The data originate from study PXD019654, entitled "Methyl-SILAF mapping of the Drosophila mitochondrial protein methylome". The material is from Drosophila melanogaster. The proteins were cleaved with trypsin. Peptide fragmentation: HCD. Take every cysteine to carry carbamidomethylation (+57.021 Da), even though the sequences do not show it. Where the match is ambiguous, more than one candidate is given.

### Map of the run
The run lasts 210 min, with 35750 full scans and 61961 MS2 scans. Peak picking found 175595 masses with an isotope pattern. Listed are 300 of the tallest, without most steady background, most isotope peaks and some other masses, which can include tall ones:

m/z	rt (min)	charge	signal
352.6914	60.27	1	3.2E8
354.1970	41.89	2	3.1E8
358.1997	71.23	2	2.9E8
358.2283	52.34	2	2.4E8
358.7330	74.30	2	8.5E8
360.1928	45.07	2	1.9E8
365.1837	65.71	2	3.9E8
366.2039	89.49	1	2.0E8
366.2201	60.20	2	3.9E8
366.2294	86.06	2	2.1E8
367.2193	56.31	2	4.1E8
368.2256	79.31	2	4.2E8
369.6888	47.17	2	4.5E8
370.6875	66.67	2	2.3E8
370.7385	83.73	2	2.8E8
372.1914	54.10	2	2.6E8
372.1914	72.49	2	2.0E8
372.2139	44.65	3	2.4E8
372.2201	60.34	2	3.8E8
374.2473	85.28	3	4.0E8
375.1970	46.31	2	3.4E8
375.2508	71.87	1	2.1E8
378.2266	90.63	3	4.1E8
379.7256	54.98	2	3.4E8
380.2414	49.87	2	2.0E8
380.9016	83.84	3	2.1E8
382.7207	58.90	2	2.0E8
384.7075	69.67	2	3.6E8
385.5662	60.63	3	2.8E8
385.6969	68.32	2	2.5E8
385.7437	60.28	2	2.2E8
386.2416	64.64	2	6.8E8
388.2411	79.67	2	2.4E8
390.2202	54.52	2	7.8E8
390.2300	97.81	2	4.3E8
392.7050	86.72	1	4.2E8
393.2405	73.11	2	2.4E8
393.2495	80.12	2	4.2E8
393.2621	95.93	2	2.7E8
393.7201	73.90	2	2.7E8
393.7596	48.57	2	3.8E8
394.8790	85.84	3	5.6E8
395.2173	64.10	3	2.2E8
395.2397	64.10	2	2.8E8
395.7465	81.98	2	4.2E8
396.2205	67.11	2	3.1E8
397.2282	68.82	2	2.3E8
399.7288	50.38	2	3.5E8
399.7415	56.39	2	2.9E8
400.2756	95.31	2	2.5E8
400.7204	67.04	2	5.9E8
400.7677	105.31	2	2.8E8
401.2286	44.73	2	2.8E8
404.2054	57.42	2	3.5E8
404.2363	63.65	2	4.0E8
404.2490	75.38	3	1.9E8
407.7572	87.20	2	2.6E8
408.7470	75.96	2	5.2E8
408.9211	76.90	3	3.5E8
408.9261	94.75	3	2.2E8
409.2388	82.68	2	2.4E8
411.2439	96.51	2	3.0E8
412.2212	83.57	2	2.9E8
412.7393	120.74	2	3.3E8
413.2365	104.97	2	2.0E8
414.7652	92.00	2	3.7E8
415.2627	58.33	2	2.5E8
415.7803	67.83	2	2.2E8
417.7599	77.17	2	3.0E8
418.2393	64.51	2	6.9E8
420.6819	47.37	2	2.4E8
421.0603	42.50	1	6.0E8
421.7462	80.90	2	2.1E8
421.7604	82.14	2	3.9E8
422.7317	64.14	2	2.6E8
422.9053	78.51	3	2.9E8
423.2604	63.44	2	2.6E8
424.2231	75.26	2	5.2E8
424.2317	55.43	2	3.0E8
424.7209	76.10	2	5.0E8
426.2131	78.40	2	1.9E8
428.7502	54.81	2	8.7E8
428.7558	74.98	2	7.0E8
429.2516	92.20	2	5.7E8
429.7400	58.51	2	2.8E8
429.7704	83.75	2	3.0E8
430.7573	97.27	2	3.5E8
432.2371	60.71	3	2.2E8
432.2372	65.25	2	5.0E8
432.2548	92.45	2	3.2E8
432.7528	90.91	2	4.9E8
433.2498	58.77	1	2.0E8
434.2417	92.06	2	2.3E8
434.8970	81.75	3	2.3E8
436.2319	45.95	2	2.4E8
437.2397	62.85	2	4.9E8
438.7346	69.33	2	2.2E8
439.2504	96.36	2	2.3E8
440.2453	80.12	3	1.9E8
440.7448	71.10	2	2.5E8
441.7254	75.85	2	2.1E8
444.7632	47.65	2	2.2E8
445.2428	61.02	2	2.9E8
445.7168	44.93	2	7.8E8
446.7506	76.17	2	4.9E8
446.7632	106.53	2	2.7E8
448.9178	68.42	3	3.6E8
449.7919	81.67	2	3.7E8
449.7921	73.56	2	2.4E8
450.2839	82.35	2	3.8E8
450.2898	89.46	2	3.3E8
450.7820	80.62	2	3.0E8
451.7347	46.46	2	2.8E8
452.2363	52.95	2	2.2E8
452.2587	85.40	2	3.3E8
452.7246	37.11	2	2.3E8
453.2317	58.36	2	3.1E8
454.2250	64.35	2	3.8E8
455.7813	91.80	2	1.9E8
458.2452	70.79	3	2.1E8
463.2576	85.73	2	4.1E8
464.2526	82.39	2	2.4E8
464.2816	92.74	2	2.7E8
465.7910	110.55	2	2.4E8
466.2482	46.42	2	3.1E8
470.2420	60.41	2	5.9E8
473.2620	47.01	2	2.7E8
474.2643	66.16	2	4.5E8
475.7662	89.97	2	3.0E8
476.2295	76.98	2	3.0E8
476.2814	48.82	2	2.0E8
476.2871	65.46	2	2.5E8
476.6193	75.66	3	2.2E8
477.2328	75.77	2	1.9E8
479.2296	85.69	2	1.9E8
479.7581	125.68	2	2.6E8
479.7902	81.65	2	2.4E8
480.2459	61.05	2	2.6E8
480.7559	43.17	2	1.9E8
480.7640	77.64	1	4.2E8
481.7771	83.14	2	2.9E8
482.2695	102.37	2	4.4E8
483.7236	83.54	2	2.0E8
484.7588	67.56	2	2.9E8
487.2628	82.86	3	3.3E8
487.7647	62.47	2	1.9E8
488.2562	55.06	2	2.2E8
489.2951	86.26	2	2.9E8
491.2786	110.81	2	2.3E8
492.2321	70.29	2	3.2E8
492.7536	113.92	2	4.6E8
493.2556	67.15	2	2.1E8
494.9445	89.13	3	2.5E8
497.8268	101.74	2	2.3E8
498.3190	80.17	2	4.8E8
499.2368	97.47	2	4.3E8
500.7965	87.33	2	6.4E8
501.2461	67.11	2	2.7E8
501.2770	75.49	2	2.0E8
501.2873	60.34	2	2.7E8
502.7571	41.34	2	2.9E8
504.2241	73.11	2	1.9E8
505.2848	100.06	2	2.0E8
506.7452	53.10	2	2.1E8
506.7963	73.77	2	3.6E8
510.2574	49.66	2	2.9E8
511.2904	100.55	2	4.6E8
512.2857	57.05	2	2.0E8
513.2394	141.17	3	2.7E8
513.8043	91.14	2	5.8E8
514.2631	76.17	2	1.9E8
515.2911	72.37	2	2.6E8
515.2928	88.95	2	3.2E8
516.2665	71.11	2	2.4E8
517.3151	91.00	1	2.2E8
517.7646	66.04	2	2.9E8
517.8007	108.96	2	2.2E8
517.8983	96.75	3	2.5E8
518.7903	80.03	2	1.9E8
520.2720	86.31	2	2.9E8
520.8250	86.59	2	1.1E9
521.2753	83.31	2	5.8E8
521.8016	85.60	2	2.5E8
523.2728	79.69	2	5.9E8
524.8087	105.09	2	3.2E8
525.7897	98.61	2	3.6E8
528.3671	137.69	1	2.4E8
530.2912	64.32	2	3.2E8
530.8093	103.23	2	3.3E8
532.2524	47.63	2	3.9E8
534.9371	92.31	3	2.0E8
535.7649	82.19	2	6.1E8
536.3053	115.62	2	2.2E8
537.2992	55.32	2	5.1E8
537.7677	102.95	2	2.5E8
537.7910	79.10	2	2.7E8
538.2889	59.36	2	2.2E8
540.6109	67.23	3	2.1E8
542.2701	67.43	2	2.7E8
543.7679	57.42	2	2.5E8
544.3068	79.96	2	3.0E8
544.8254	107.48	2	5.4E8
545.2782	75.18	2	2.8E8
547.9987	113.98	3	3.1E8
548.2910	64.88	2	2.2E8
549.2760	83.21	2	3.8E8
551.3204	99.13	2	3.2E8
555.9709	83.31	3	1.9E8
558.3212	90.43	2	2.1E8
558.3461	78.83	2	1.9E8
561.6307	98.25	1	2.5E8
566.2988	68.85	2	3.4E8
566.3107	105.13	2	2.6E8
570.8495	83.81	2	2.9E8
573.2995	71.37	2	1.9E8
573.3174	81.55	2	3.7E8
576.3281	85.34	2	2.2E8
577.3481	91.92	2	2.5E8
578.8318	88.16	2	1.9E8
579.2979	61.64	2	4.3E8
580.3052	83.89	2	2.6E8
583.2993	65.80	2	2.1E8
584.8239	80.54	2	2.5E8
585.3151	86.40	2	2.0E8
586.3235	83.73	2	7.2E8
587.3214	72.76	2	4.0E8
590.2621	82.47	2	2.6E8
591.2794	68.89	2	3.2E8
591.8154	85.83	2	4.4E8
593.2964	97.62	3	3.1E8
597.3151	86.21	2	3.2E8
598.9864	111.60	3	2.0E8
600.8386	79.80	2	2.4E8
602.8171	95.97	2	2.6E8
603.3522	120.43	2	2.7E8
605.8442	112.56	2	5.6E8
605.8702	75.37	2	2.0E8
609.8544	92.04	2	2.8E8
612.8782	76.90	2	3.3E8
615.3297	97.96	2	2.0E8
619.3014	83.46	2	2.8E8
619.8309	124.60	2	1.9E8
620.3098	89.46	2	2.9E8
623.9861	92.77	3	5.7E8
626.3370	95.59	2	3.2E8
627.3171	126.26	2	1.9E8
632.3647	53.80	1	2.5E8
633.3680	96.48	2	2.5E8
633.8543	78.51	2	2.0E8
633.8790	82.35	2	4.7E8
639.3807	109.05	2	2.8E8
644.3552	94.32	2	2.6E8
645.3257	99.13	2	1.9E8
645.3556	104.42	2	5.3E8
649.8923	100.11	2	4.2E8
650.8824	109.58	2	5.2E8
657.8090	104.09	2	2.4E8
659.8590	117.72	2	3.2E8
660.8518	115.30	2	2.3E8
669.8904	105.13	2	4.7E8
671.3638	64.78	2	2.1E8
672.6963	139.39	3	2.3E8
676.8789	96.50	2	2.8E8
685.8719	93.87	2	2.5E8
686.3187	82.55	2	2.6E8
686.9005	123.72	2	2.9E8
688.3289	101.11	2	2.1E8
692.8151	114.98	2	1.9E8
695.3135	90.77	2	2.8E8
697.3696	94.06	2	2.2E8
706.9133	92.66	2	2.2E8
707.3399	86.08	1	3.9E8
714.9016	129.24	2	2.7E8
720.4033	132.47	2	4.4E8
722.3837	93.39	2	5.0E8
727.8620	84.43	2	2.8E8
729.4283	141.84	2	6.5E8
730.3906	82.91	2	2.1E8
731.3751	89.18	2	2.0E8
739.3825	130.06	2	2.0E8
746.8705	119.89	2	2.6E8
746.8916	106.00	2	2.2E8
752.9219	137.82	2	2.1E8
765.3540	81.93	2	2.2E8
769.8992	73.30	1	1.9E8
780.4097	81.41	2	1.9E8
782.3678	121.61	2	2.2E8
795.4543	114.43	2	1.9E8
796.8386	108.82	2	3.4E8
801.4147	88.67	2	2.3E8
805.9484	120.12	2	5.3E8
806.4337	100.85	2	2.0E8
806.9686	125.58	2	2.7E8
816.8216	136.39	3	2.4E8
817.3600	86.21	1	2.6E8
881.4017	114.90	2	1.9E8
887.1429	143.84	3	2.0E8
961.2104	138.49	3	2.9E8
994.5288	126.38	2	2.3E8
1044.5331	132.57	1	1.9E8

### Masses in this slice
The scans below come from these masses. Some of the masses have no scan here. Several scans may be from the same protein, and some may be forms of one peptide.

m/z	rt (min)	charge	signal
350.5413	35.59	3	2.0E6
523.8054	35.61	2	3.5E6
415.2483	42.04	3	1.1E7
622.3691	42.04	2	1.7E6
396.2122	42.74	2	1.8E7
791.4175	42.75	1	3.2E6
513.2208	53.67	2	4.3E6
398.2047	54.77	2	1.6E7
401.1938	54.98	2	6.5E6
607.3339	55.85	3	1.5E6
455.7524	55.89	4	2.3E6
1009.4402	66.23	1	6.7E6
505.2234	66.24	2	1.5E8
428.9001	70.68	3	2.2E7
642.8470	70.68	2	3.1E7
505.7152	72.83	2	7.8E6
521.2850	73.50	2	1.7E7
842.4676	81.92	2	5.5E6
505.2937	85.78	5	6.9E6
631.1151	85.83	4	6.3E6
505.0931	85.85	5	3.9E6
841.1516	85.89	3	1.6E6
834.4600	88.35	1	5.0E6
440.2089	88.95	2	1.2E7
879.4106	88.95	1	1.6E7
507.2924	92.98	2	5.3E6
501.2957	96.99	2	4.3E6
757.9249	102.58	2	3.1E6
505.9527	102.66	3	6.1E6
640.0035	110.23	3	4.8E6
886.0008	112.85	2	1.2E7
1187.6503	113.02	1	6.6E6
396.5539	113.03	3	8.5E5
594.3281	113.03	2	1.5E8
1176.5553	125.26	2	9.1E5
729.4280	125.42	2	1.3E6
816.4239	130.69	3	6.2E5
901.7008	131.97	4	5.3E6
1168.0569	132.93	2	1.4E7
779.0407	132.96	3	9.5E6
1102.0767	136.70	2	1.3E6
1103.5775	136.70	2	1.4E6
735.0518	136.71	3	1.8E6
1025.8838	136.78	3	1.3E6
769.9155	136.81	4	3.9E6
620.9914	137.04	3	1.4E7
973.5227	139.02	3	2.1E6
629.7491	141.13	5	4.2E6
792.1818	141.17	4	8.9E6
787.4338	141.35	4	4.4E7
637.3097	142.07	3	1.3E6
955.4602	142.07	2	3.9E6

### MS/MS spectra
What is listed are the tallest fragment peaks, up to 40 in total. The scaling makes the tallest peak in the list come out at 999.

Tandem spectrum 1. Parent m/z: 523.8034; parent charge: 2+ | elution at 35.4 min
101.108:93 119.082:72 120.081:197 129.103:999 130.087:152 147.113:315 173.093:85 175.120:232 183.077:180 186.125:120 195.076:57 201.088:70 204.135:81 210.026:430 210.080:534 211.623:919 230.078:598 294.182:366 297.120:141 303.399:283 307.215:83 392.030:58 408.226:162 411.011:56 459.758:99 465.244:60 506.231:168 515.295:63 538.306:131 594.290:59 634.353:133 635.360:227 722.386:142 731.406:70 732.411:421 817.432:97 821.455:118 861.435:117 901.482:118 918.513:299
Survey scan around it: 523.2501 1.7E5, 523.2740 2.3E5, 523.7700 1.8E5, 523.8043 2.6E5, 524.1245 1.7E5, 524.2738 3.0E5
Best match: KPVKEFNGK [near certain, 99%]
Peak assignments: y(1) (147.113) | y(2) (204.135) | y(4) (465.244) | y(5) (594.290) | y(6) (722.386) | y(7) (821.455) | y(8) (918.513) | y(8)^2 (459.758) | y(1)-H2O (129.103) | y(1)-NH3 (130.087) | y(2)-H2O (186.125) | y(8)-NH3 (901.482) | b(3)-H2O (307.215) | a(1) (101.108) | prec-NH3^2 (515.295) | immonium F (120.081)

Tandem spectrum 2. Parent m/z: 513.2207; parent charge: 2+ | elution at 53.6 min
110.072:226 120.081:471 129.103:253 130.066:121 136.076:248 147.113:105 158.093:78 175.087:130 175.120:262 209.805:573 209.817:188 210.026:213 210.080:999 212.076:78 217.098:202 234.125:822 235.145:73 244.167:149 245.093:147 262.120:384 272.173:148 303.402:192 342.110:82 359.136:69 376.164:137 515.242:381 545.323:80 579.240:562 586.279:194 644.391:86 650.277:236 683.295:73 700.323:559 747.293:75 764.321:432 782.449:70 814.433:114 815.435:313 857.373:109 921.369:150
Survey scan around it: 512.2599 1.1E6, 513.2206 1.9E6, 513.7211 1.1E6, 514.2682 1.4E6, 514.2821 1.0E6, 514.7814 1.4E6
Best match: NFNAPM[+15.9949]CR [near certain, 99%]
Peak assignments: y(1) (175.120) | y(4) (579.240) | y(5) (650.277) | y(6) (764.321) | b(2) (262.120) | b(3) (376.164) | y(1)-NH3 (158.093) | y(4)-CH4SO (515.242) | y(5)-CH4SO (586.279) | y(6)-CH4SO (700.323) | y(6)-NH3 (747.293) | b(2)-NH3 (245.093) | b(3)-NH3 (359.136) | a(2) (234.125) | immonium F (120.081)

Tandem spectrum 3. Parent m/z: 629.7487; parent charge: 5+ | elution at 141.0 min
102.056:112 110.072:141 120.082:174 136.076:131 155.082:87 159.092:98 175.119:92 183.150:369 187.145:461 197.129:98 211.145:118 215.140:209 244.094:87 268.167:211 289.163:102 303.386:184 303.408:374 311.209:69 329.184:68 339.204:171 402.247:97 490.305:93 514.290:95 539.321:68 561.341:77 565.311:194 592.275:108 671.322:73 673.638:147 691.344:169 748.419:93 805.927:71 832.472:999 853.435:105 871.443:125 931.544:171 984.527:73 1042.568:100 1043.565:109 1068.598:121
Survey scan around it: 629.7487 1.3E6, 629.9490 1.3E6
Best match: ITVAEVEEIVPIGALSPDEIHVPGIYINR as its M+1 isotope [very likely, 90%]
Peak assignments: y(1) (175.119) | y(2) (289.163) | y(3) (402.247) | y(4) (565.311) | y(7) (832.472) | y(8) (931.544) | y(9) (1068.598) | b(2) (215.140) | b(5) (514.290) | b(8) (871.443) | b(9) (984.527) | b(2)-H2O (197.129) | b(8)-H2O (853.435) | a(2) (187.145) | internal PG (155.082) | internal PI-CO (183.150) | internal PI (211.145) | internal PIG (268.167) | internal GALS (329.184) | internal PIGA (339.204) | internal PIGALS (539.321) | internal PDEIH (592.275) | internal PDEIHV (691.344) | immonium E (102.056) | immonium H (110.072) | immonium Y (136.076)

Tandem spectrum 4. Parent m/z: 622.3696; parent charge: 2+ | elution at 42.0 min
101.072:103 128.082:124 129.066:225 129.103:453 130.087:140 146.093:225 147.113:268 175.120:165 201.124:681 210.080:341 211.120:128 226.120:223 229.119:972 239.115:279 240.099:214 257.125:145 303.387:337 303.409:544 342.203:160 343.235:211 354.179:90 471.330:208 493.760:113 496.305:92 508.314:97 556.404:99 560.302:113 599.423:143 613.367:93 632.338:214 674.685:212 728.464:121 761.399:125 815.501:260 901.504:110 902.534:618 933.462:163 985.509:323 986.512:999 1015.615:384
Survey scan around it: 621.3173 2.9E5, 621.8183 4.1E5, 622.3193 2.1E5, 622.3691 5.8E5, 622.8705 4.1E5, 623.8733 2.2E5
Best match: VEISSEKKPVK [near certain, 99%]
Peak assignments: y(1) (147.113) | y(3) (343.235) | y(4) (471.330) | y(5) (599.423) | y(6) (728.464) | y(7) (815.501) | y(8) (902.534) | y(9) (1015.615) | y(9)^2 (508.314) | b(2) (229.119) | b(3) (342.203) | b(8) (901.504) | y(1)-H2O (129.103) | y(1)-NH3 (130.087) | a(2) (201.124) | prec-H2O^2 (613.367)

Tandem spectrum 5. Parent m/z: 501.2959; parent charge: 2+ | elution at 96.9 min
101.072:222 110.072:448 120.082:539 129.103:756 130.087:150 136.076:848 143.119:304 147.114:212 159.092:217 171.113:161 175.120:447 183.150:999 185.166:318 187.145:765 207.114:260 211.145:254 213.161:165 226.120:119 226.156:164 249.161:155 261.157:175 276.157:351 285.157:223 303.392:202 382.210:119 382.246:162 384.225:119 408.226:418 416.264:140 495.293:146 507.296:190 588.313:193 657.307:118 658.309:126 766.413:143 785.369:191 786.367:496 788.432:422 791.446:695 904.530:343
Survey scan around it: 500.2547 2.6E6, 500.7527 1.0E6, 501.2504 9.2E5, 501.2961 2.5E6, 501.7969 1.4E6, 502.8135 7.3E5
Best match: PLGNLVFNK [near certain, 99%]
Peak assignments: y(1) (147.114) | y(2) (261.157) | y(3) (408.226) | y(4) (507.296) | y(7) (791.446) | y(8) (904.530) | b(2) (211.145) | b(4) (382.210) | b(5) (495.293) | y(1)-H2O (129.103) | y(1)-NH3 (130.087) | a(2) (183.150) | internal LGN (285.157) | internal GNLV (384.225) | immonium F (120.082)

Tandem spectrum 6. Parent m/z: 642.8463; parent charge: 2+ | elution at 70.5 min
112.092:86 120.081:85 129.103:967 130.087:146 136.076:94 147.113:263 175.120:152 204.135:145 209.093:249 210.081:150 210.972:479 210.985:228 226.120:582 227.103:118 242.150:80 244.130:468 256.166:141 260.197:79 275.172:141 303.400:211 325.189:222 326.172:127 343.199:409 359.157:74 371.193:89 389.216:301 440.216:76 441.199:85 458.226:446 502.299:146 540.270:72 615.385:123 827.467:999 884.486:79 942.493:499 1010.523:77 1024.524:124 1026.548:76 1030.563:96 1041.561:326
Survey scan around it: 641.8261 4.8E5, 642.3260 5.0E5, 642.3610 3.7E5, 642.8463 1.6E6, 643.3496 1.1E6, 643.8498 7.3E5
Best match: DKVDPDLINAGK [near certain, 99%]
Peak assignments: y(1) (147.113) | y(2) (204.135) | y(3) (275.172) | y(4) (389.216) | y(5) (502.299) | y(6) (615.385) | y(8) (827.467) | y(9) (942.493) | y(10) (1041.561) | b(2) (244.130) | b(3) (343.199) | b(4) (458.226) | b(9) (1010.523) | y(1)-H2O (129.103) | y(1)-NH3 (130.087) | b(2)-H2O (226.120) | b(2)-NH3 (227.103) | b(3)-H2O (325.189) | b(3)-NH3 (326.172) | b(4)-H2O (440.216) | b(4)-NH3 (441.199)

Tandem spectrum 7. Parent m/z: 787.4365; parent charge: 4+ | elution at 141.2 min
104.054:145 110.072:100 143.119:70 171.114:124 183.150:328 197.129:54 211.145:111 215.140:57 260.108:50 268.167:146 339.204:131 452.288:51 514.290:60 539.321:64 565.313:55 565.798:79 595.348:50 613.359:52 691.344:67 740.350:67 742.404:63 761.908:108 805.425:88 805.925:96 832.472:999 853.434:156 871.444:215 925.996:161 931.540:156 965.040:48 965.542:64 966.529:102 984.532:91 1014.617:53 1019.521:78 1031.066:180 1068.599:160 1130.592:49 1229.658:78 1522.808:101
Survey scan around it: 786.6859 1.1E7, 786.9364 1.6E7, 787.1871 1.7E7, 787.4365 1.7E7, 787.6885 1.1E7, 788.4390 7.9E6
Best match: ITVAEVEEIVPIGALSPDEIHVPGIYINR as its M+3 isotope [near certain, 99%]
Peak assignments: y(4) (565.313) | y(7) (832.472) | y(8) (931.540) | y(9) (1068.599) | y(13) (1522.808) | y(13)^2 (761.908) | y(14)^2 (805.425) | y(17)^2 (925.996) | y(19)^2 (1031.066) | b(2) (215.140) | b(5) (514.290) | b(6) (613.359) | b(7) (742.404) | b(8) (871.444) | b(9) (984.532) | b(2)-H2O (197.129) | b(6)-H2O (595.348) | b(8)-H2O (853.434) | internal VA-CO (143.119) | internal VA (171.114) | internal PI-CO (183.150) | internal PI (211.145) | internal PIG (268.167) | internal PIGA (339.204) | internal PIGAL (452.288) | internal PIGALS (539.321) | internal PDEIHV (691.344) | immonium H (110.072) | y(14)^2 M+1 (805.925)

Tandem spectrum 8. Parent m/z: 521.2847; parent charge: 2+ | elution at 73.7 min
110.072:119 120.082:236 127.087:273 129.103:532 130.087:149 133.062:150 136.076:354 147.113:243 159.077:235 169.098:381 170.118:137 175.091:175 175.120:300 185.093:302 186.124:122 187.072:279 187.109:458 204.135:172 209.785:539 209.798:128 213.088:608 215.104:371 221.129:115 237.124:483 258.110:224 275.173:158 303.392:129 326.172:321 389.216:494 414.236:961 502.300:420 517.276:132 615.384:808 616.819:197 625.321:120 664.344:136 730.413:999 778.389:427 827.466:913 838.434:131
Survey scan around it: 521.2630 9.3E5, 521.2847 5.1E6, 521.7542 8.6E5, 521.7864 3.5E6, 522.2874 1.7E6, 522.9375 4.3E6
Relative to scan 6, this peptide measures about 243.12 Da lighter. The peaks in common include scan 6's y(1), y(2), y(3), y(4), y(5), y(6) and y(8). Moved by the same mass: scan 6's b(4) to 215.104 (b(2) here).
Best match: VDPDLINAGK [near certain, 99%]
Peak assignments: y(1) (147.113) | y(2) (204.135) | y(3) (275.173) | y(4) (389.216) | y(5) (502.300) | y(6) (615.384) | y(7) (730.413) | y(8) (827.466) | y(8)^2 (414.236) | b(2) (215.104) | b(8) (838.434) | y(1)-H2O (129.103) | y(1)-NH3 (130.087) | y(2)-H2O (186.124) | a(2) (187.109) | internal DP-CO (185.093) | internal DP (213.088) | internal PDL (326.172)

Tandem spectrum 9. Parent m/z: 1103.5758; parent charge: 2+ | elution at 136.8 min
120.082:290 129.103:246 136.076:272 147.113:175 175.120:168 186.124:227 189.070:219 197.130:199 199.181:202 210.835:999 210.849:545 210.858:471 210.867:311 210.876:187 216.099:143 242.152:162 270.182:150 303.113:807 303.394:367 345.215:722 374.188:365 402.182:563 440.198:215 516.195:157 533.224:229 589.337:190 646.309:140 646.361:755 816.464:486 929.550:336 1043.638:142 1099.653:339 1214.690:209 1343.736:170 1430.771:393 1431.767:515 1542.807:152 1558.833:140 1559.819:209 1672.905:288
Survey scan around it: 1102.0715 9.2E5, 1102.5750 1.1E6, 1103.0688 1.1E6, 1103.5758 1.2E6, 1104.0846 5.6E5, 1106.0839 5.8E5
Best match: GMNVMLQSEN[+0.9840]GILGLGPFPTK as its M+2 isotope [very likely, 90%]
Peak assignments: y(1) (147.113) | y(3) (345.215) | y(5) (589.337) | y(6) (646.361) | y(8) (816.464) | y(9) (929.550) | y(11) (1099.653) | y(12) (1214.690) | y(13) (1343.736) | y(14) (1430.771) | b(2) (189.070) | b(3) (303.113) | b(4) (402.182) | b(5) (533.224) | b(6) (646.309) | y(1)-H2O (129.103) | b(5)-NH3 (516.195) | a(4) (374.188) | internal QS (216.099) | internal LQ (242.152) | immonium F (120.082) | y(14) M+1 (1431.767)

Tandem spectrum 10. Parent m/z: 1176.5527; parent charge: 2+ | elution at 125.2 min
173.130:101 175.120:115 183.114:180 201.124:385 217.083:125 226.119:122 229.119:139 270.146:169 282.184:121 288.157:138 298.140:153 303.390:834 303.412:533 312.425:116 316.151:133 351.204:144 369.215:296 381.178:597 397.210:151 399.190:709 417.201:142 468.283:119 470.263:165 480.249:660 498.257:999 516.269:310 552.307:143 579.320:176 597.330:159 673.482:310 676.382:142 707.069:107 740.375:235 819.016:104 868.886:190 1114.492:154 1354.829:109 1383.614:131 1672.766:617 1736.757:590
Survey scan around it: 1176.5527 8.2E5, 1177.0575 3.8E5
Best match: ESVTVVPGASYFGSDDSFAM[+15.9949]IR as its M+1 isotope [very likely, 90%]
Peak assignments: y(1) (175.120) | y(6) (740.375) | y(10) (1114.492) | y(16) (1736.757) | y(16)^2 (868.886) | b(2) (217.083) | b(3) (316.151) | b(4) (417.201) | b(5) (516.269) | y(6)-CH4SO (676.382) | y(16)-CH4SO (1672.766) | b(3)-H2O (298.140) | b(4)-H2O (399.190) | b(5)-H2O (498.257) | b(6)-H2O (597.330) | a(3) (288.157) | internal PGA (226.119)

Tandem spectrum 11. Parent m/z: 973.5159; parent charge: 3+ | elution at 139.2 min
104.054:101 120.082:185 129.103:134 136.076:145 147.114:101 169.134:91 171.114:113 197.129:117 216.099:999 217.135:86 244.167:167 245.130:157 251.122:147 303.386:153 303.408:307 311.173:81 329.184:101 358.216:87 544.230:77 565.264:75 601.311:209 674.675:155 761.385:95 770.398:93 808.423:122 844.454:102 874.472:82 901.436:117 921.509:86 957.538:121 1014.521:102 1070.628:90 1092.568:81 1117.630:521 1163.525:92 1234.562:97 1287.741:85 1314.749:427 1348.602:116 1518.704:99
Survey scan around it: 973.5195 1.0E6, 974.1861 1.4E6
Best match: VALEFHDGMYANLGIGIPVLSSNYIPK [very likely, 90%]
Peak assignments: y(1) (147.114) | y(2) (244.167) | y(7) (808.423) | y(8) (921.509) | y(10) (1117.630) | y(12) (1287.741) | b(2) (171.114) | b(10) (1163.525) | b(11) (1234.562) | b(12) (1348.602) | b(14) (1518.704) | y(1)-H2O (129.103) | immonium M (104.054) | immonium F (120.082) | immonium Y (136.076)

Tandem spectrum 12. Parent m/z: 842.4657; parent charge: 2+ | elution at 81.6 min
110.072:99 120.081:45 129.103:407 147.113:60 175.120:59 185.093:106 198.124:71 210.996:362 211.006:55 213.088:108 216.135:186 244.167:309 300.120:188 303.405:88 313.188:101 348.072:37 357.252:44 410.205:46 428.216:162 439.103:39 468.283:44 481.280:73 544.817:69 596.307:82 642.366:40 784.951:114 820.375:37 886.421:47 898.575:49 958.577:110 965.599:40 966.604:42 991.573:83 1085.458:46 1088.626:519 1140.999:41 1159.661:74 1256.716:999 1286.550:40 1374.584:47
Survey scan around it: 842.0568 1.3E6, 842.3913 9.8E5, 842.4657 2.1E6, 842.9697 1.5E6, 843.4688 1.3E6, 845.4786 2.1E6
Best match: DPSKPAPPPNPAQVLR [near certain, 99%]
Peak assignments: y(1) (175.120) | y(9) (991.573) | y(10) (1088.626) | y(10)^2 (544.817) | y(11) (1159.661) | y(12) (1256.716) | y(15)^2 (784.951) | b(2) (213.088) | b(3) (300.120) | b(4) (428.216) | b(6) (596.307) | b(4)-H2O (410.205) | a(2) (185.093) | internal SK-H2O (198.124) | internal SK (216.135) | internal PSK (313.188) | internal PSKPA (481.280)

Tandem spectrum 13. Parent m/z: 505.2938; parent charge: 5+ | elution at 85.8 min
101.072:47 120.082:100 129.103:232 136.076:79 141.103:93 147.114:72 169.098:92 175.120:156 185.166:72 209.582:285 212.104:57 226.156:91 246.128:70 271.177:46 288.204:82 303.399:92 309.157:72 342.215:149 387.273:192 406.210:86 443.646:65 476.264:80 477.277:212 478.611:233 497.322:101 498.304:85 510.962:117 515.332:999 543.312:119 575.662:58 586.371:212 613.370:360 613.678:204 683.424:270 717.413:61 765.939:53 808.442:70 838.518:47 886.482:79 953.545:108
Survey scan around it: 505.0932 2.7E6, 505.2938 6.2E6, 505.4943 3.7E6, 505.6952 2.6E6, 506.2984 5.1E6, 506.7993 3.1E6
Best match: LRITEPKDPSKPAPPPNPAQVLR as its M+1 isotope [near certain, 98%]
Peak assignments: y(1) (175.120) | y(2) (288.204) | y(3) (387.273) | y(4) (515.332) | y(5) (586.371) | y(6) (683.424) | y(6)^2 (342.215) | b(5) (613.370) | b(7) (838.518) | b(8) (953.545) | b(8)^2 (477.277) | b(13)^2 (717.413) | b(13)^3 (478.611) | b(14)^2 (765.939) | b(14)^3 (510.962) | b(15)^3 (543.312) | b(16)^3 (575.662) | b(17)^3 (613.678) | y(2)-NH3 (271.177) | y(4)-H2O (497.322) | y(4)-NH3 (498.304) | internal PA-CO (141.103) | internal PA (169.098) | internal PN (212.104) | internal PK (226.156) | internal PPN (309.157) | internal PPPN (406.210) | immonium Q (101.072)

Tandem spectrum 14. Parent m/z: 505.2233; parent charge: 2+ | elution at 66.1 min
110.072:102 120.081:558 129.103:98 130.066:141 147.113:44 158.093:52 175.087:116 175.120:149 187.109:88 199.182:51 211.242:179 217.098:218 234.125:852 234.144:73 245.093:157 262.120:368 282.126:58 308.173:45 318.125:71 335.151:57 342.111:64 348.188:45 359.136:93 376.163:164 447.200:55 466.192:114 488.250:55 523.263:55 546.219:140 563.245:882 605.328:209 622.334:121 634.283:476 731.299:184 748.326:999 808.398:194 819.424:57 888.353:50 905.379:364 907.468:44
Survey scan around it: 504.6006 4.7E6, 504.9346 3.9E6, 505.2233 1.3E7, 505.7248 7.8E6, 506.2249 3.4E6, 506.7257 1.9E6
Compared with scan 2, the neutral mass is about 15.99 Da lighter. Recurring here: that scan's b(2), b(3) and y(1). Moved by the same mass: that scan's y(4) to 563.245, y(5) to 634.283, y(6) to 748.326.
Best match: NFNAPMCR [near certain, 99%]
Peak assignments: y(1) (175.120) | y(2) (335.151) | y(3) (466.192) | y(4) (563.245) | y(4)^2 (282.126) | y(5) (634.283) | y(6) (748.326) | b(2) (262.120) | b(3) (376.163) | b(4) (447.200) | y(1)-NH3 (158.093) | y(2)-NH3 (318.125) | y(4)-NH3 (546.219) | y(6)-NH3 (731.299) | b(2)-NH3 (245.093) | b(3)-NH3 (359.136) | a(2) (234.125) | immonium F (120.081)

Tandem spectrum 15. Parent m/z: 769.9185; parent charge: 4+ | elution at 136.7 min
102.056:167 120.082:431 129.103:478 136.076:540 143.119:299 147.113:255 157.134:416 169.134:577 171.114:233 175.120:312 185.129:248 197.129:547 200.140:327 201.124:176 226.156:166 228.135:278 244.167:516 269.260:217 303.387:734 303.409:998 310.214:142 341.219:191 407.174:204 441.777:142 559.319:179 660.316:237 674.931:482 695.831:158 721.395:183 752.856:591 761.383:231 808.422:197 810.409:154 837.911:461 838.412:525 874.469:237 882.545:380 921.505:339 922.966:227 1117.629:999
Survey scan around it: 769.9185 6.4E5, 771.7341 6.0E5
Best match: RVALEFHDGMYANLGIGIPVLSSNYIPK as its M+2 isotope [very likely, 90%]
Peak assignments: y(1) (147.113) | y(2) (244.167) | y(6) (721.395) | y(7) (808.422) | y(8) (921.505) | y(10) (1117.629) | y(10)^2 (559.319) | b(11)^2 (660.316) | b(12)^2 (695.831) | b(13)^2 (752.856) | b(15)^2 (837.911) | b(17)^2 (922.966) | y(1)-H2O (129.103) | y(2)-H2O (226.156) | internal GIG (228.135) | internal IPV (310.214) | internal LGIG (341.219) | immonium E (102.056) | immonium F (120.082) | immonium Y (136.076) | b(15)^2 M+1 (838.412)

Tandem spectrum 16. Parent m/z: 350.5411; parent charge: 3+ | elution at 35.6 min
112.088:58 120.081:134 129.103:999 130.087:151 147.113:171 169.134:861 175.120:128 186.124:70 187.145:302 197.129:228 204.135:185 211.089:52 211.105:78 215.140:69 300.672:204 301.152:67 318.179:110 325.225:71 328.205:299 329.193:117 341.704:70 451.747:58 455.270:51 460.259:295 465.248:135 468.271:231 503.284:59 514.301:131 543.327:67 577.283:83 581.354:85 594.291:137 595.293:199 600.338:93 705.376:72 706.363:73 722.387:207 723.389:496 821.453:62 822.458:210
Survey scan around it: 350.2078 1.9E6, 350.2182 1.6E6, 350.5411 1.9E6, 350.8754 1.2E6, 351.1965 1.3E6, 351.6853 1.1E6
Best match: KPVKEFNGK as its M+3 isotope [near certain, 99%]
Peak assignments: y(1) (147.113) | y(2) (204.135) | y(3) (318.179) | y(4) (465.248) | y(5) (594.291) | y(6) (722.387) | y(7) (821.453) | b(3) (325.225) | y(1)-H2O (129.103) | y(1)-NH3 (130.087) | y(2)-H2O (186.124) | y(3)-NH3 (301.152) | immonium F (120.081) | y(5) M+1 (595.293) | y(6) M+1 (723.389) | y(7) M+1 (822.458)

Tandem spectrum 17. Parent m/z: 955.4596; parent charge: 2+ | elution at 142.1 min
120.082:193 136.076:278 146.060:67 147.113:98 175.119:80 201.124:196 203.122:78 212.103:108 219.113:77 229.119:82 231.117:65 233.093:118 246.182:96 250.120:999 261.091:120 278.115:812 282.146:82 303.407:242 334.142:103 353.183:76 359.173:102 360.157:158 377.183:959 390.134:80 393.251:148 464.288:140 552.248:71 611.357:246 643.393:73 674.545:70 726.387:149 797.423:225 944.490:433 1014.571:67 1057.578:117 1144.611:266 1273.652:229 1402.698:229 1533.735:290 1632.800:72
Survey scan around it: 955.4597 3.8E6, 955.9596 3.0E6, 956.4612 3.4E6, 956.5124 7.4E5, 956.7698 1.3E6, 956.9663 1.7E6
Best match: NYVMEESIFADFAFVK [near certain, 99%]
Peak assignments: y(1) (147.113) | y(2) (246.182) | y(3) (393.251) | y(4) (464.288) | y(5) (611.357) | y(6) (726.387) | y(7) (797.423) | y(8) (944.490) | y(9) (1057.578) | y(10) (1144.611) | y(11) (1273.652) | y(12) (1402.698) | y(13) (1533.735) | y(14) (1632.800) | b(2) (278.115) | b(3) (377.183) | b(2)-NH3 (261.091) | b(3)-H2O (359.173) | b(3)-NH3 (360.157) | a(2) (250.120) | internal SI (201.124) | internal VM-CO (203.122) | internal FA (219.113) | internal VM (231.117) | internal FAD (334.142) | internal MEE (390.134) | immonium F (120.082) | immonium Y (136.076)

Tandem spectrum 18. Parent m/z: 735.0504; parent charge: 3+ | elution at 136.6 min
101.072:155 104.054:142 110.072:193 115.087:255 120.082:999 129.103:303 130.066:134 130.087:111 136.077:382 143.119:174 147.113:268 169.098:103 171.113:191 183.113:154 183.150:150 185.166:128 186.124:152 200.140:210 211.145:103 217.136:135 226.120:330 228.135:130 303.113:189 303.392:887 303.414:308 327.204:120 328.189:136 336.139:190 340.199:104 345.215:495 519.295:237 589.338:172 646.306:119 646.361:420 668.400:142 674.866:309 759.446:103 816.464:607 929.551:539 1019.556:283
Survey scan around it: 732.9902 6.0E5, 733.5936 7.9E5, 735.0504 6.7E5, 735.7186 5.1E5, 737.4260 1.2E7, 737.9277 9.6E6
Best match: GMNVMLQSENGILGLGPFPTK [very likely, 90%]
Peak assignments: y(1) (147.113) | y(3) (345.215) | y(5) (589.338) | y(6) (646.361) | y(7) (759.446) | y(8) (816.464) | y(9) (929.551) | b(3) (303.113) | b(6) (646.306) | y(1)-H2O (129.103) | y(1)-NH3 (130.087) | y(3)-H2O (327.204) | y(3)-NH3 (328.189) | internal GI-CO (143.119) | internal GI (171.113) | internal GLG (228.135) | immonium Q (101.072) | immonium M (104.054) | immonium F (120.082)

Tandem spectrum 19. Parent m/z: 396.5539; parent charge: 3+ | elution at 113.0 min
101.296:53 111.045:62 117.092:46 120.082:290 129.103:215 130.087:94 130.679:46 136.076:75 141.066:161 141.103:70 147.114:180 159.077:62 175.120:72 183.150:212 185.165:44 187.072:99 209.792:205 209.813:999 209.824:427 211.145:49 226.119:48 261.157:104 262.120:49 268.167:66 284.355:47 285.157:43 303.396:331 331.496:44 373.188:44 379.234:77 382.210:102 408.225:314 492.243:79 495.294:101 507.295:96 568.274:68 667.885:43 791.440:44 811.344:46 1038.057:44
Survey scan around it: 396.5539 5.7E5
Relative to scan 5, the neutral mass is about 186.06 Da heavier. The peaks in common include scan 5's y(1), y(2), y(3), y(4) and y(7). Moved by the same mass: that scan's b(4) to 568.274 (b(6) here).
Best match: ADPLGNLVFNK [near certain, 99%]
Peak assignments: y(1) (147.114) | y(2) (261.157) | y(3) (408.225) | y(4) (507.295) | y(7) (791.440) | b(2) (187.072) | b(6) (568.274) | y(1)-H2O (129.103) | y(1)-NH3 (130.087) | a(2) (159.077) | internal PLG (268.167) | internal LGN (285.157) | internal PLGN (382.210) | internal PLGNL (495.294) | immonium F (120.082)

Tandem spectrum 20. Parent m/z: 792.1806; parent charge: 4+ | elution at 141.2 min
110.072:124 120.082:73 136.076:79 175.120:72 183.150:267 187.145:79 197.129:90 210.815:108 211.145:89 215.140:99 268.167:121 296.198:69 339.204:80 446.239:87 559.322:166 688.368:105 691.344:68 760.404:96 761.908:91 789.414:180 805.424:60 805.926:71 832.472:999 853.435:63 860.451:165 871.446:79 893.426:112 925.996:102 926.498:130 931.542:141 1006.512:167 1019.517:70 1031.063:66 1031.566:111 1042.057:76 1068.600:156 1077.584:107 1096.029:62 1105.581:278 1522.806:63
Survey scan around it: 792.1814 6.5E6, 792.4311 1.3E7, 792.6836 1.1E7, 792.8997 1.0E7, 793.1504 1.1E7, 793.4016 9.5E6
Best match: ITVAEVEEIVPIGALSPDEIHVPGIYINR plus a sodium ion in place of a proton (+21.982 Da), site not determined [toss-up, 40%]
Peak assignments: y(1) (175.120) | y(7) (832.472) | y(8) (931.542) | y(9) (1068.600) | y(13) (1522.806) | y(13)^2 (761.908) | y(14)^2 (805.424) | y(17)^2 (925.996) | y(19)^2 (1031.063) | b(2) (215.140) | b(8) (893.426) | b(9) (1006.512) | b(10) (1105.581) | b(2)-H2O (197.129) | b(3)-H2O (296.198) | a(2) (187.145) | a(10) (1077.584) | internal PI-CO (183.150) | internal PI (211.145) | internal PIG (268.167) | internal PIGA (339.204) | internal PDEIHV (691.344) | immonium H (110.072) | immonium Y (136.076) | y(14)^2 M+1 (805.926) | y(17)^2 M+1 (926.498) | y(19)^2 M+1 (1031.566)

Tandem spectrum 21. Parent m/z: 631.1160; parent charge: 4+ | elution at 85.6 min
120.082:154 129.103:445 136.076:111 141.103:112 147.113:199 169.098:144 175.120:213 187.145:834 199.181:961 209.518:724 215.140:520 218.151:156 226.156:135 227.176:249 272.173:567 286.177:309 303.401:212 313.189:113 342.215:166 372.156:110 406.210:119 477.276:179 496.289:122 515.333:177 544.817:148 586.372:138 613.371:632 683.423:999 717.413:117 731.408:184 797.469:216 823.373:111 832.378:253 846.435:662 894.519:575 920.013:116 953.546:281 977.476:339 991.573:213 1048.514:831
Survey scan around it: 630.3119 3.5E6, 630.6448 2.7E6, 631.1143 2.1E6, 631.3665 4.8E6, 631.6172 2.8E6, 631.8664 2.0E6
Against scan 12, the neutral mass is about 837.52 Da heavier. The peaks in common include scan 12's y(1), y(9) and y(10)^2.
Best match: LRITEPKDPSKPAPPPNPAQVLR [very likely, 90%]
Peak assignments: y(1) (175.120) | y(4) (515.333) | y(5) (586.372) | y(6) (683.423) | y(6)^2 (342.215) | y(7) (797.469) | y(8) (894.519) | y(9) (991.573) | y(9)^2 (496.289) | y(10)^2 (544.817) | b(5) (613.371) | b(8) (953.546) | b(8)^2 (477.276) | b(13)^2 (717.413) | b(17)^2 (920.013) | internal PSK (313.189) | internal PPPN (406.210)

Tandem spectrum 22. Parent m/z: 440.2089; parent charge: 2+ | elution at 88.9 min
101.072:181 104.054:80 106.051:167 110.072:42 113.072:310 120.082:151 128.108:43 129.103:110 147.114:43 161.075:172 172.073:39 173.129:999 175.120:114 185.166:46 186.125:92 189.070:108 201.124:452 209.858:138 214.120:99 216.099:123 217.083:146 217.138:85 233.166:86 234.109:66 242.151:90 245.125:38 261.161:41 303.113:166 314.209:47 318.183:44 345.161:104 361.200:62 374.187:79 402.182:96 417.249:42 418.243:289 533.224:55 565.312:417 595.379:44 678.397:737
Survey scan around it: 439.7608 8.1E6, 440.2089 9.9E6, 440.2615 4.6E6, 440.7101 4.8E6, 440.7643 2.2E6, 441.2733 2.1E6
Best match: GMNVMLQS [near certain, 99%]
Peak assignments: y(1) (106.051) | y(2) (234.109) | b(2) (189.070) | b(3) (303.113) | b(4) (402.182) | b(5) (533.224) | y(2)-H2O (216.099) | y(2)-NH3 (217.083) | a(2) (161.075) | a(4) (374.187) | immonium Q (101.072) | immonium M (104.054)

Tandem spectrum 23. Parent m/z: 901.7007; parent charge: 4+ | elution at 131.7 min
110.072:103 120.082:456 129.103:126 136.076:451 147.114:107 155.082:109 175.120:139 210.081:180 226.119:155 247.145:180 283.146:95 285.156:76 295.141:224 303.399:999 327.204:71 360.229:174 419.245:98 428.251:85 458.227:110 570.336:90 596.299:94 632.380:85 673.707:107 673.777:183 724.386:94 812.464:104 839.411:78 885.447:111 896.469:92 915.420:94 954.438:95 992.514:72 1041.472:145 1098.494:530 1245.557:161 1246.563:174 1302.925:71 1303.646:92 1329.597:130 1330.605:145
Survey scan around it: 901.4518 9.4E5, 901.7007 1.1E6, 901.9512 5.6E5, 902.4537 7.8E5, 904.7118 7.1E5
Best match: DKVDPDLINAGKESVTVVPGASYFGSDDSFAMIR as its M+3 isotope [very likely, 85%]
Peak assignments: y(1) (175.120) | y(3) (419.245) | y(6) (724.386) | y(7) (839.411) | y(8) (954.438) | y(9) (1041.472) | y(10) (1098.494) | y(11) (1245.557) | b(4) (458.227) | b(8) (896.469) | b(2)-H2O (226.119) | b(9)-H2O (992.514) | internal PG (155.082) | immonium F (120.082) | immonium Y (136.076) | y(11) M+1 (1246.563)

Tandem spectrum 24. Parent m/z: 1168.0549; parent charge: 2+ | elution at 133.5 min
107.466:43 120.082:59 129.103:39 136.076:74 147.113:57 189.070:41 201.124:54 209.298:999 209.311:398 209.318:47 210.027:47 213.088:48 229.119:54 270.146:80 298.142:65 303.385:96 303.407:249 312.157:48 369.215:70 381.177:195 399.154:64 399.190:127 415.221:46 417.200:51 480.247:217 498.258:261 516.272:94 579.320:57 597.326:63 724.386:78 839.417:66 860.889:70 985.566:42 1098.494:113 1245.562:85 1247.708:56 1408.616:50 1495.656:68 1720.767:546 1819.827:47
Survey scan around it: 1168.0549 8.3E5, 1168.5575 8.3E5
Best match: ESVTVVPGASYFGSDDSFAMIR [very likely, 90%]
Peak assignments: y(6) (724.386) | y(7) (839.417) | y(10) (1098.494) | y(11) (1245.562) | y(12) (1408.616) | y(13) (1495.656) | y(16) (1720.767) | y(16)^2 (860.889) | y(17) (1819.827) | b(4) (417.200) | b(5) (516.272) | b(3)-H2O (298.142) | b(4)-H2O (399.190) | b(5)-H2O (498.258) | b(6)-H2O (597.326) | immonium F (120.082) | immonium Y (136.076)

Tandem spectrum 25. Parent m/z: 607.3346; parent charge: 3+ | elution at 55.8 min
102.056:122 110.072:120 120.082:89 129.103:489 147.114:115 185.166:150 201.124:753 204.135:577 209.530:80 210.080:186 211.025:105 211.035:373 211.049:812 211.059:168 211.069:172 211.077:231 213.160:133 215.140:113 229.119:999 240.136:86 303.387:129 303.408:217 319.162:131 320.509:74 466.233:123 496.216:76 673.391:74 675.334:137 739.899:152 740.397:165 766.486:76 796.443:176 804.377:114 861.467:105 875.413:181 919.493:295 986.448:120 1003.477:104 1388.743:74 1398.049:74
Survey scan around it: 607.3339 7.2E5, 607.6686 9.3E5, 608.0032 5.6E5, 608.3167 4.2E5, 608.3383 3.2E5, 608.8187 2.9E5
Relative to scan 4, the neutral mass is about 576.26 Da heavier. Recurring here: scan 4's b(2) and y(1). Shifted by that mass, divided by the ion's charge: that scan's y(3) to 919.493 (y(8) here), y(9)^2 to 796.443 (y(14)^2 here).
Best match: VEISSEKKPVKEFN[+0.9840]GK [very likely, 90%]
Peak assignments: y(1) (147.114) | y(2) (204.135) | y(3) (319.162) | y(4) (466.233) | y(8) (919.493) | y(13)^2 (739.899) | y(14)^2 (796.443) | b(2) (229.119) | y(1)-H2O (129.103) | a(2) (201.124) | immonium E (102.056) | immonium F (120.082) | y(13)^2 M+1 (740.397)

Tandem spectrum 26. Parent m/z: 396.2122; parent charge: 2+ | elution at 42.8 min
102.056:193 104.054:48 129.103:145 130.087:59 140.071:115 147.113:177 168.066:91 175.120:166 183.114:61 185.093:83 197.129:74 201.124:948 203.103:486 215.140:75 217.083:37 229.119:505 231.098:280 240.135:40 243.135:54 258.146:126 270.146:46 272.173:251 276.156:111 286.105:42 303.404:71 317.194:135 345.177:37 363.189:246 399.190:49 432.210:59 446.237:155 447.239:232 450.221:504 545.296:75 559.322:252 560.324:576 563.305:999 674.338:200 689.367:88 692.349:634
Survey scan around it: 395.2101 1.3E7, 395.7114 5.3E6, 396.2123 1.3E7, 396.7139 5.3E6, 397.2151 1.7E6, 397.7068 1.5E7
Against scan 4, this peptide measures about 452.31 Da lighter. The peaks in common include scan 4's b(2) and y(1). Shifted by that mass: that scan's y(6) to 276.156 (y(2) here), y(7) to 363.189 (y(3) here), y(8) to 450.221 (y(4) here), y(9) to 563.305 (y(5) here).
Best match: VEISSEK [near certain, 99%]
Peak assignments: y(1) (147.113) | y(2) (276.156) | y(3) (363.189) | y(4) (450.221) | y(5) (563.305) | y(6) (692.349) | b(2) (229.119) | y(1)-H2O (129.103) | y(1)-NH3 (130.087) | y(2)-H2O (258.146) | y(3)-H2O (345.177) | y(4)-H2O (432.210) | y(5)-H2O (545.296) | y(6)-H2O (674.338) | a(2) (201.124) | internal EI-CO (215.140) | internal SE (217.083) | internal EI (243.135) | immonium E (102.056)

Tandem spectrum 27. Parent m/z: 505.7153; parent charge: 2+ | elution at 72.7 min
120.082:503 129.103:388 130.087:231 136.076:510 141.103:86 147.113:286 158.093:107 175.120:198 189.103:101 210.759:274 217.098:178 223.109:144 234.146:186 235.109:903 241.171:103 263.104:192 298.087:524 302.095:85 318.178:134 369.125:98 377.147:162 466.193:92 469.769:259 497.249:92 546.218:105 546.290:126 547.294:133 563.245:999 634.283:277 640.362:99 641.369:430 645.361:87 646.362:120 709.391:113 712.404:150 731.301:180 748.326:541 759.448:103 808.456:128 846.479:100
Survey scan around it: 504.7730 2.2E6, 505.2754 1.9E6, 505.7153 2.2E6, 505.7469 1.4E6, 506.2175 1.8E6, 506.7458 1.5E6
Compared with scan 14, the neutral mass is about 0.98 Da heavier. Shared peaks include scan 14's y(1), y(3), y(4), y(5) and y(6). Moved by the same mass: that scan's b(2) to 263.104, b(3) to 377.147.
Best match: N[+0.9840]FNAPMCR [near certain, 98%]
Peak assignments: y(1) (175.120) | y(3) (466.193) | y(4) (563.245) | y(5) (634.283) | y(6) (748.326) | b(2) (263.104) | b(3) (377.147) | y(1)-NH3 (158.093) | y(4)-NH3 (546.218) | y(6)-NH3 (731.301) | a(2) (235.109) | immonium F (120.082)

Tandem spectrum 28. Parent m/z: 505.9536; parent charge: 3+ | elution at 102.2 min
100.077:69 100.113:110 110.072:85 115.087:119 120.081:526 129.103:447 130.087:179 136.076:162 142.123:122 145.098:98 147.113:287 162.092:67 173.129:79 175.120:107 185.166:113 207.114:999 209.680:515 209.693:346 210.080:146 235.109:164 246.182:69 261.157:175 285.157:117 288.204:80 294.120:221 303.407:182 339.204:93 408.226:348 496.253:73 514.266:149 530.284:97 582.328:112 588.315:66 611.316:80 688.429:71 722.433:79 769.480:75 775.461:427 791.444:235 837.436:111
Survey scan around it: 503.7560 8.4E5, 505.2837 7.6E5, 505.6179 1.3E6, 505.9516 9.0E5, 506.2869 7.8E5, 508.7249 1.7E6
Best match: AQKADPLGNLVFNK as its M+1 isotope [very likely, 90%]
Peak assignments: y(1) (147.113) | y(2) (261.157) | y(3) (408.226) | y(7) (791.444) | b(5) (514.266) | b(6) (611.316) | y(1)-H2O (129.103) | y(1)-NH3 (130.087) | b(5)-H2O (496.253) | internal LGN (285.157) | immonium F (120.081)

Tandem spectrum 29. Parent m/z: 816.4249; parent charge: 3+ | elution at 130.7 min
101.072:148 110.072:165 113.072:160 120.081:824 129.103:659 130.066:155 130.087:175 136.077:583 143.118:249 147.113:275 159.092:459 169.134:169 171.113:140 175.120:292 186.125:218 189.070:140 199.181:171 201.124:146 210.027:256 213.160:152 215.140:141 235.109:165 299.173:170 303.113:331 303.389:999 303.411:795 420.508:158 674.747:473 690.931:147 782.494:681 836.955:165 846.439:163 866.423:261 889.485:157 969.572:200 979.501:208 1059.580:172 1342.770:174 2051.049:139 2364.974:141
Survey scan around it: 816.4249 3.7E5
Best match: GMNVMLQSENGILGLGPFPTKDK as its M+1 isotope [very likely, 90%]
Peak assignments: y(1) (147.113) | y(8) (889.485) | y(10) (1059.580) | y(13) (1342.770) | y(16)^2 (836.955) | b(2) (189.070) | b(3) (303.113) | y(1)-H2O (129.103) | y(1)-NH3 (130.087) | immonium Q (101.072) | immonium F (120.081)

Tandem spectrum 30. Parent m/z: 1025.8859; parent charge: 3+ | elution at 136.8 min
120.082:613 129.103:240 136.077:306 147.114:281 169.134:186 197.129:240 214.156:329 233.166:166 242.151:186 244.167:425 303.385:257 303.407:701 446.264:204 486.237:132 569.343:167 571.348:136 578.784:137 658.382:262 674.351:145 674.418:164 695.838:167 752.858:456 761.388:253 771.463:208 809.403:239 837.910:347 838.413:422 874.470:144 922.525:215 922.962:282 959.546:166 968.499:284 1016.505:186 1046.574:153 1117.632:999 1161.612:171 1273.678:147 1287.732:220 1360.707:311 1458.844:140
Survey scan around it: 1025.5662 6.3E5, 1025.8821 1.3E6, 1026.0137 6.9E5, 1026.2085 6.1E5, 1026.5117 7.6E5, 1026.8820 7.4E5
Best match: RVALEFHDGMYANLGIGIPVLSSNYIPK as its M+1 isotope [very likely, 90%]
Peak assignments: y(1) (147.114) | y(2) (244.167) | y(10) (1117.632) | y(12) (1287.732) | b(5) (569.343) | b(8) (968.499) | b(10)^2 (578.784) | b(12)^2 (695.838) | b(13)^2 (752.858) | b(14)^2 (809.403) | b(15)^2 (837.910) | b(17)^2 (922.962) | y(1)-H2O (129.103) | internal PV-CO (169.134) | internal PV (197.129) | immonium F (120.082) | immonium Y (136.077) | b(15)^2 M+1 (838.413)

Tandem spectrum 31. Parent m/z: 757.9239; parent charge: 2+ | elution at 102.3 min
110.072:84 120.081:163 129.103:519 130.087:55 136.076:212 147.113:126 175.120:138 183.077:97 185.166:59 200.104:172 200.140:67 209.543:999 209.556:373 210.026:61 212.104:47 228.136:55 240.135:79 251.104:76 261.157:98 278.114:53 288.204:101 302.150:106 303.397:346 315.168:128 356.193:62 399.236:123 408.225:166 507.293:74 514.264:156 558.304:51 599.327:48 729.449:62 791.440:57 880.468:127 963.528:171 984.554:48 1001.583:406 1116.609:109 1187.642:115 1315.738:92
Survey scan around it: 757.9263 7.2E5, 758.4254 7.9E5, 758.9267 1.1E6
Compared with scan 19, this peptide measures about 327.19 Da heavier. Shared peaks include that scan's y(1), y(2), y(3), y(4) and y(7). Moved by the same mass: that scan's b(2) to 514.264 (b(5) here).
Best match: AQKADPLGNLVFNK [near certain, 99%]
Peak assignments: y(1) (147.113) | y(2) (261.157) | y(3) (408.225) | y(4) (507.293) | y(7) (791.440) | y(9) (1001.583) | y(10) (1116.609) | y(11) (1187.642) | y(12) (1315.738) | b(2) (200.104) | b(4) (399.236) | b(5) (514.264) | y(1)-H2O (129.103) | y(1)-NH3 (130.087) | y(9)-NH3 (984.554) | b(2)-NH3 (183.077) | internal KAD (315.168) | immonium F (120.081)

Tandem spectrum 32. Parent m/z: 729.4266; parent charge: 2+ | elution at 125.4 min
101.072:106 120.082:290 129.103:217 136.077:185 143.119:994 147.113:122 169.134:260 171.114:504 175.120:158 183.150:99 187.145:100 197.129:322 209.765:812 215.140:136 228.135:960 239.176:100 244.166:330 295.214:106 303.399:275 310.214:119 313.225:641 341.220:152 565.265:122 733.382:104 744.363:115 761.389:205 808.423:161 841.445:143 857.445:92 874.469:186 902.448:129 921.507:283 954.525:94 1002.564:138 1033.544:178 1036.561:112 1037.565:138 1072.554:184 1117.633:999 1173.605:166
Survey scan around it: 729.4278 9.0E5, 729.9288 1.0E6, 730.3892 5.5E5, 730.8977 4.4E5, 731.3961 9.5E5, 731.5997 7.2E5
Against scan 11, the neutral mass is about 1460.69 Da lighter. Shared peaks include that scan's y(1), y(2), y(7), y(8) and y(10).
Best match: GIGIPVLSSNYIPK [near certain, 99%]
Peak assignments: y(1) (147.113) | y(2) (244.166) | y(7) (808.423) | y(8) (921.507) | y(10) (1117.633) | b(2) (171.114) | b(3) (228.135) | b(4) (341.220) | y(1)-H2O (129.103) | y(9)-H2O (1002.564) | a(2) (143.119) | a(4) (313.225) | internal PV-CO (169.134) | internal PV (197.129) | internal IPV (310.214) | immonium Y (136.077)

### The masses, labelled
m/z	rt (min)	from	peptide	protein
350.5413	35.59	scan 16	KPVKEFNGK as its M+3 isotope	Scot
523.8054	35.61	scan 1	KPVKEFNGK	Scot
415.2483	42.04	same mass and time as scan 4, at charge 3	VEISSEKKPVK	Scot
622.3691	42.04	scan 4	VEISSEKKPVK	Scot
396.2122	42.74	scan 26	VEISSEK	Scot
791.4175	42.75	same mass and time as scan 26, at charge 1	VEISSEK	Scot
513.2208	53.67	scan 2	NFNAPM[+15.9949]CR	Scot
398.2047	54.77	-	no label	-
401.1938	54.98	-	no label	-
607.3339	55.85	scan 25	VEISSEKKPVKEFN[+0.9840]GK	Scot
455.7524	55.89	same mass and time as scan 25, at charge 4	VEISSEKKPVKEFN[+0.9840]GK	Scot
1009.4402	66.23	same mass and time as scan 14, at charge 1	NFNAPMCR	Scot
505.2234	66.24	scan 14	NFNAPMCR	Scot
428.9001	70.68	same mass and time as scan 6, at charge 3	DKVDPDLINAGK	Scot
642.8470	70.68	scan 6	DKVDPDLINAGK	Scot
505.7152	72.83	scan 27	N[+0.9840]FNAPMCR	Scot
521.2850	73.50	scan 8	VDPDLINAGK	Scot
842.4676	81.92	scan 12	DPSKPAPPPNPAQVLR	Scot
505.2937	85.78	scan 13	LRITEPKDPSKPAPPPNPAQVLR as its M+1 isotope	Scot
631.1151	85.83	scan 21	LRITEPKDPSKPAPPPNPAQVLR	Scot
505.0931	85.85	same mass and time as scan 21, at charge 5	LRITEPKDPSKPAPPPNPAQVLR	Scot
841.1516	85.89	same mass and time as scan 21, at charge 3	LRITEPKDPSKPAPPPNPAQVLR	Scot
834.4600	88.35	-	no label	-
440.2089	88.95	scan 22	GMNVMLQS	Scot
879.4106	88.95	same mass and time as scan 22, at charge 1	GMNVMLQS	Scot
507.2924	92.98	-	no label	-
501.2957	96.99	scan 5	PLGNLVFNK	Scot
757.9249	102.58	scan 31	AQKADPLGNLVFNK	Scot
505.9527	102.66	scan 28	AQKADPLGNLVFNK as its M+1 isotope	Scot
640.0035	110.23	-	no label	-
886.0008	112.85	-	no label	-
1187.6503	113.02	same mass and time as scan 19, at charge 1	ADPLGNLVFNK	Scot
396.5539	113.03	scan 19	ADPLGNLVFNK	Scot
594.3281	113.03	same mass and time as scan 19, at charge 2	ADPLGNLVFNK	Scot
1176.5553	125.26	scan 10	ESVTVVPGASYFGSDDSFAM[+15.9949]IR as its M+1 isotope	Scot
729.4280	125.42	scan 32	GIGIPVLSSNYIPK	Scot
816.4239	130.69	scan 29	GMNVMLQSENGILGLGPFPTKDK as its M+1 isotope	Scot
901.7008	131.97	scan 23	DKVDPDLINAGKESVTVVPGASYFGSDDSFAMIR as its M+3 isotope	Scot
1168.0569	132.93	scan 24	ESVTVVPGASYFGSDDSFAMIR	Scot
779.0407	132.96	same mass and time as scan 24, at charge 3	ESVTVVPGASYFGSDDSFAMIR	Scot
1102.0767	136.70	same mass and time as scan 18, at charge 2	GMNVMLQSENGILGLGPFPTK	Scot
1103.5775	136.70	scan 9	GMNVMLQSEN[+0.9840]GILGLGPFPTK as its M+2 isotope	Scot
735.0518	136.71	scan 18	GMNVMLQSENGILGLGPFPTK	Scot
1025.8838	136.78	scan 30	RVALEFHDGMYANLGIGIPVLSSNYIPK as its M+1 isotope	Scot
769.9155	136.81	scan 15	RVALEFHDGMYANLGIGIPVLSSNYIPK as its M+2 isotope	Scot
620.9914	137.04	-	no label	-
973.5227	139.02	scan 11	VALEFHDGMYANLGIGIPVLSSNYIPK	Scot
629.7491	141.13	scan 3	ITVAEVEEIVPIGALSPDEIHVPGIYINR as its M+1 isotope	Scot
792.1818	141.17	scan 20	ITVAEVEEIVPIGALSPDEIHVPGIYINR and a sodium ion in place of a proton (+21.982 Da), position not fixed by the fragments (only a guess)	Scot, if the peptide is right
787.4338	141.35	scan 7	ITVAEVEEIVPIGALSPDEIHVPGIYINR as its M+3 isotope	Scot
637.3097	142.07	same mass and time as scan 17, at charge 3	NYVMEESIFADFAFVK	Scot
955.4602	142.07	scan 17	NYVMEESIFADFAFVK	Scot

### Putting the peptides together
- Scans 1, 2, 3, 4, 5, 6, 7, 8, 9, 10, 11, 12, 13, 14, 15, 16, 17, 18, 19, 21, 22, 23, 24, 25, 26, 27, 28, 29, 30, 31 and 32: 22 peptides of Succinyl-CoA:3-ketoacid-coenzyme A transferase, mitochondrial (Scot, Q9W058). These scans cover residues 174-219, 223-230, 234-262, 276-298 and 304-386 of its 516 residues. Scan 20 may belong here too.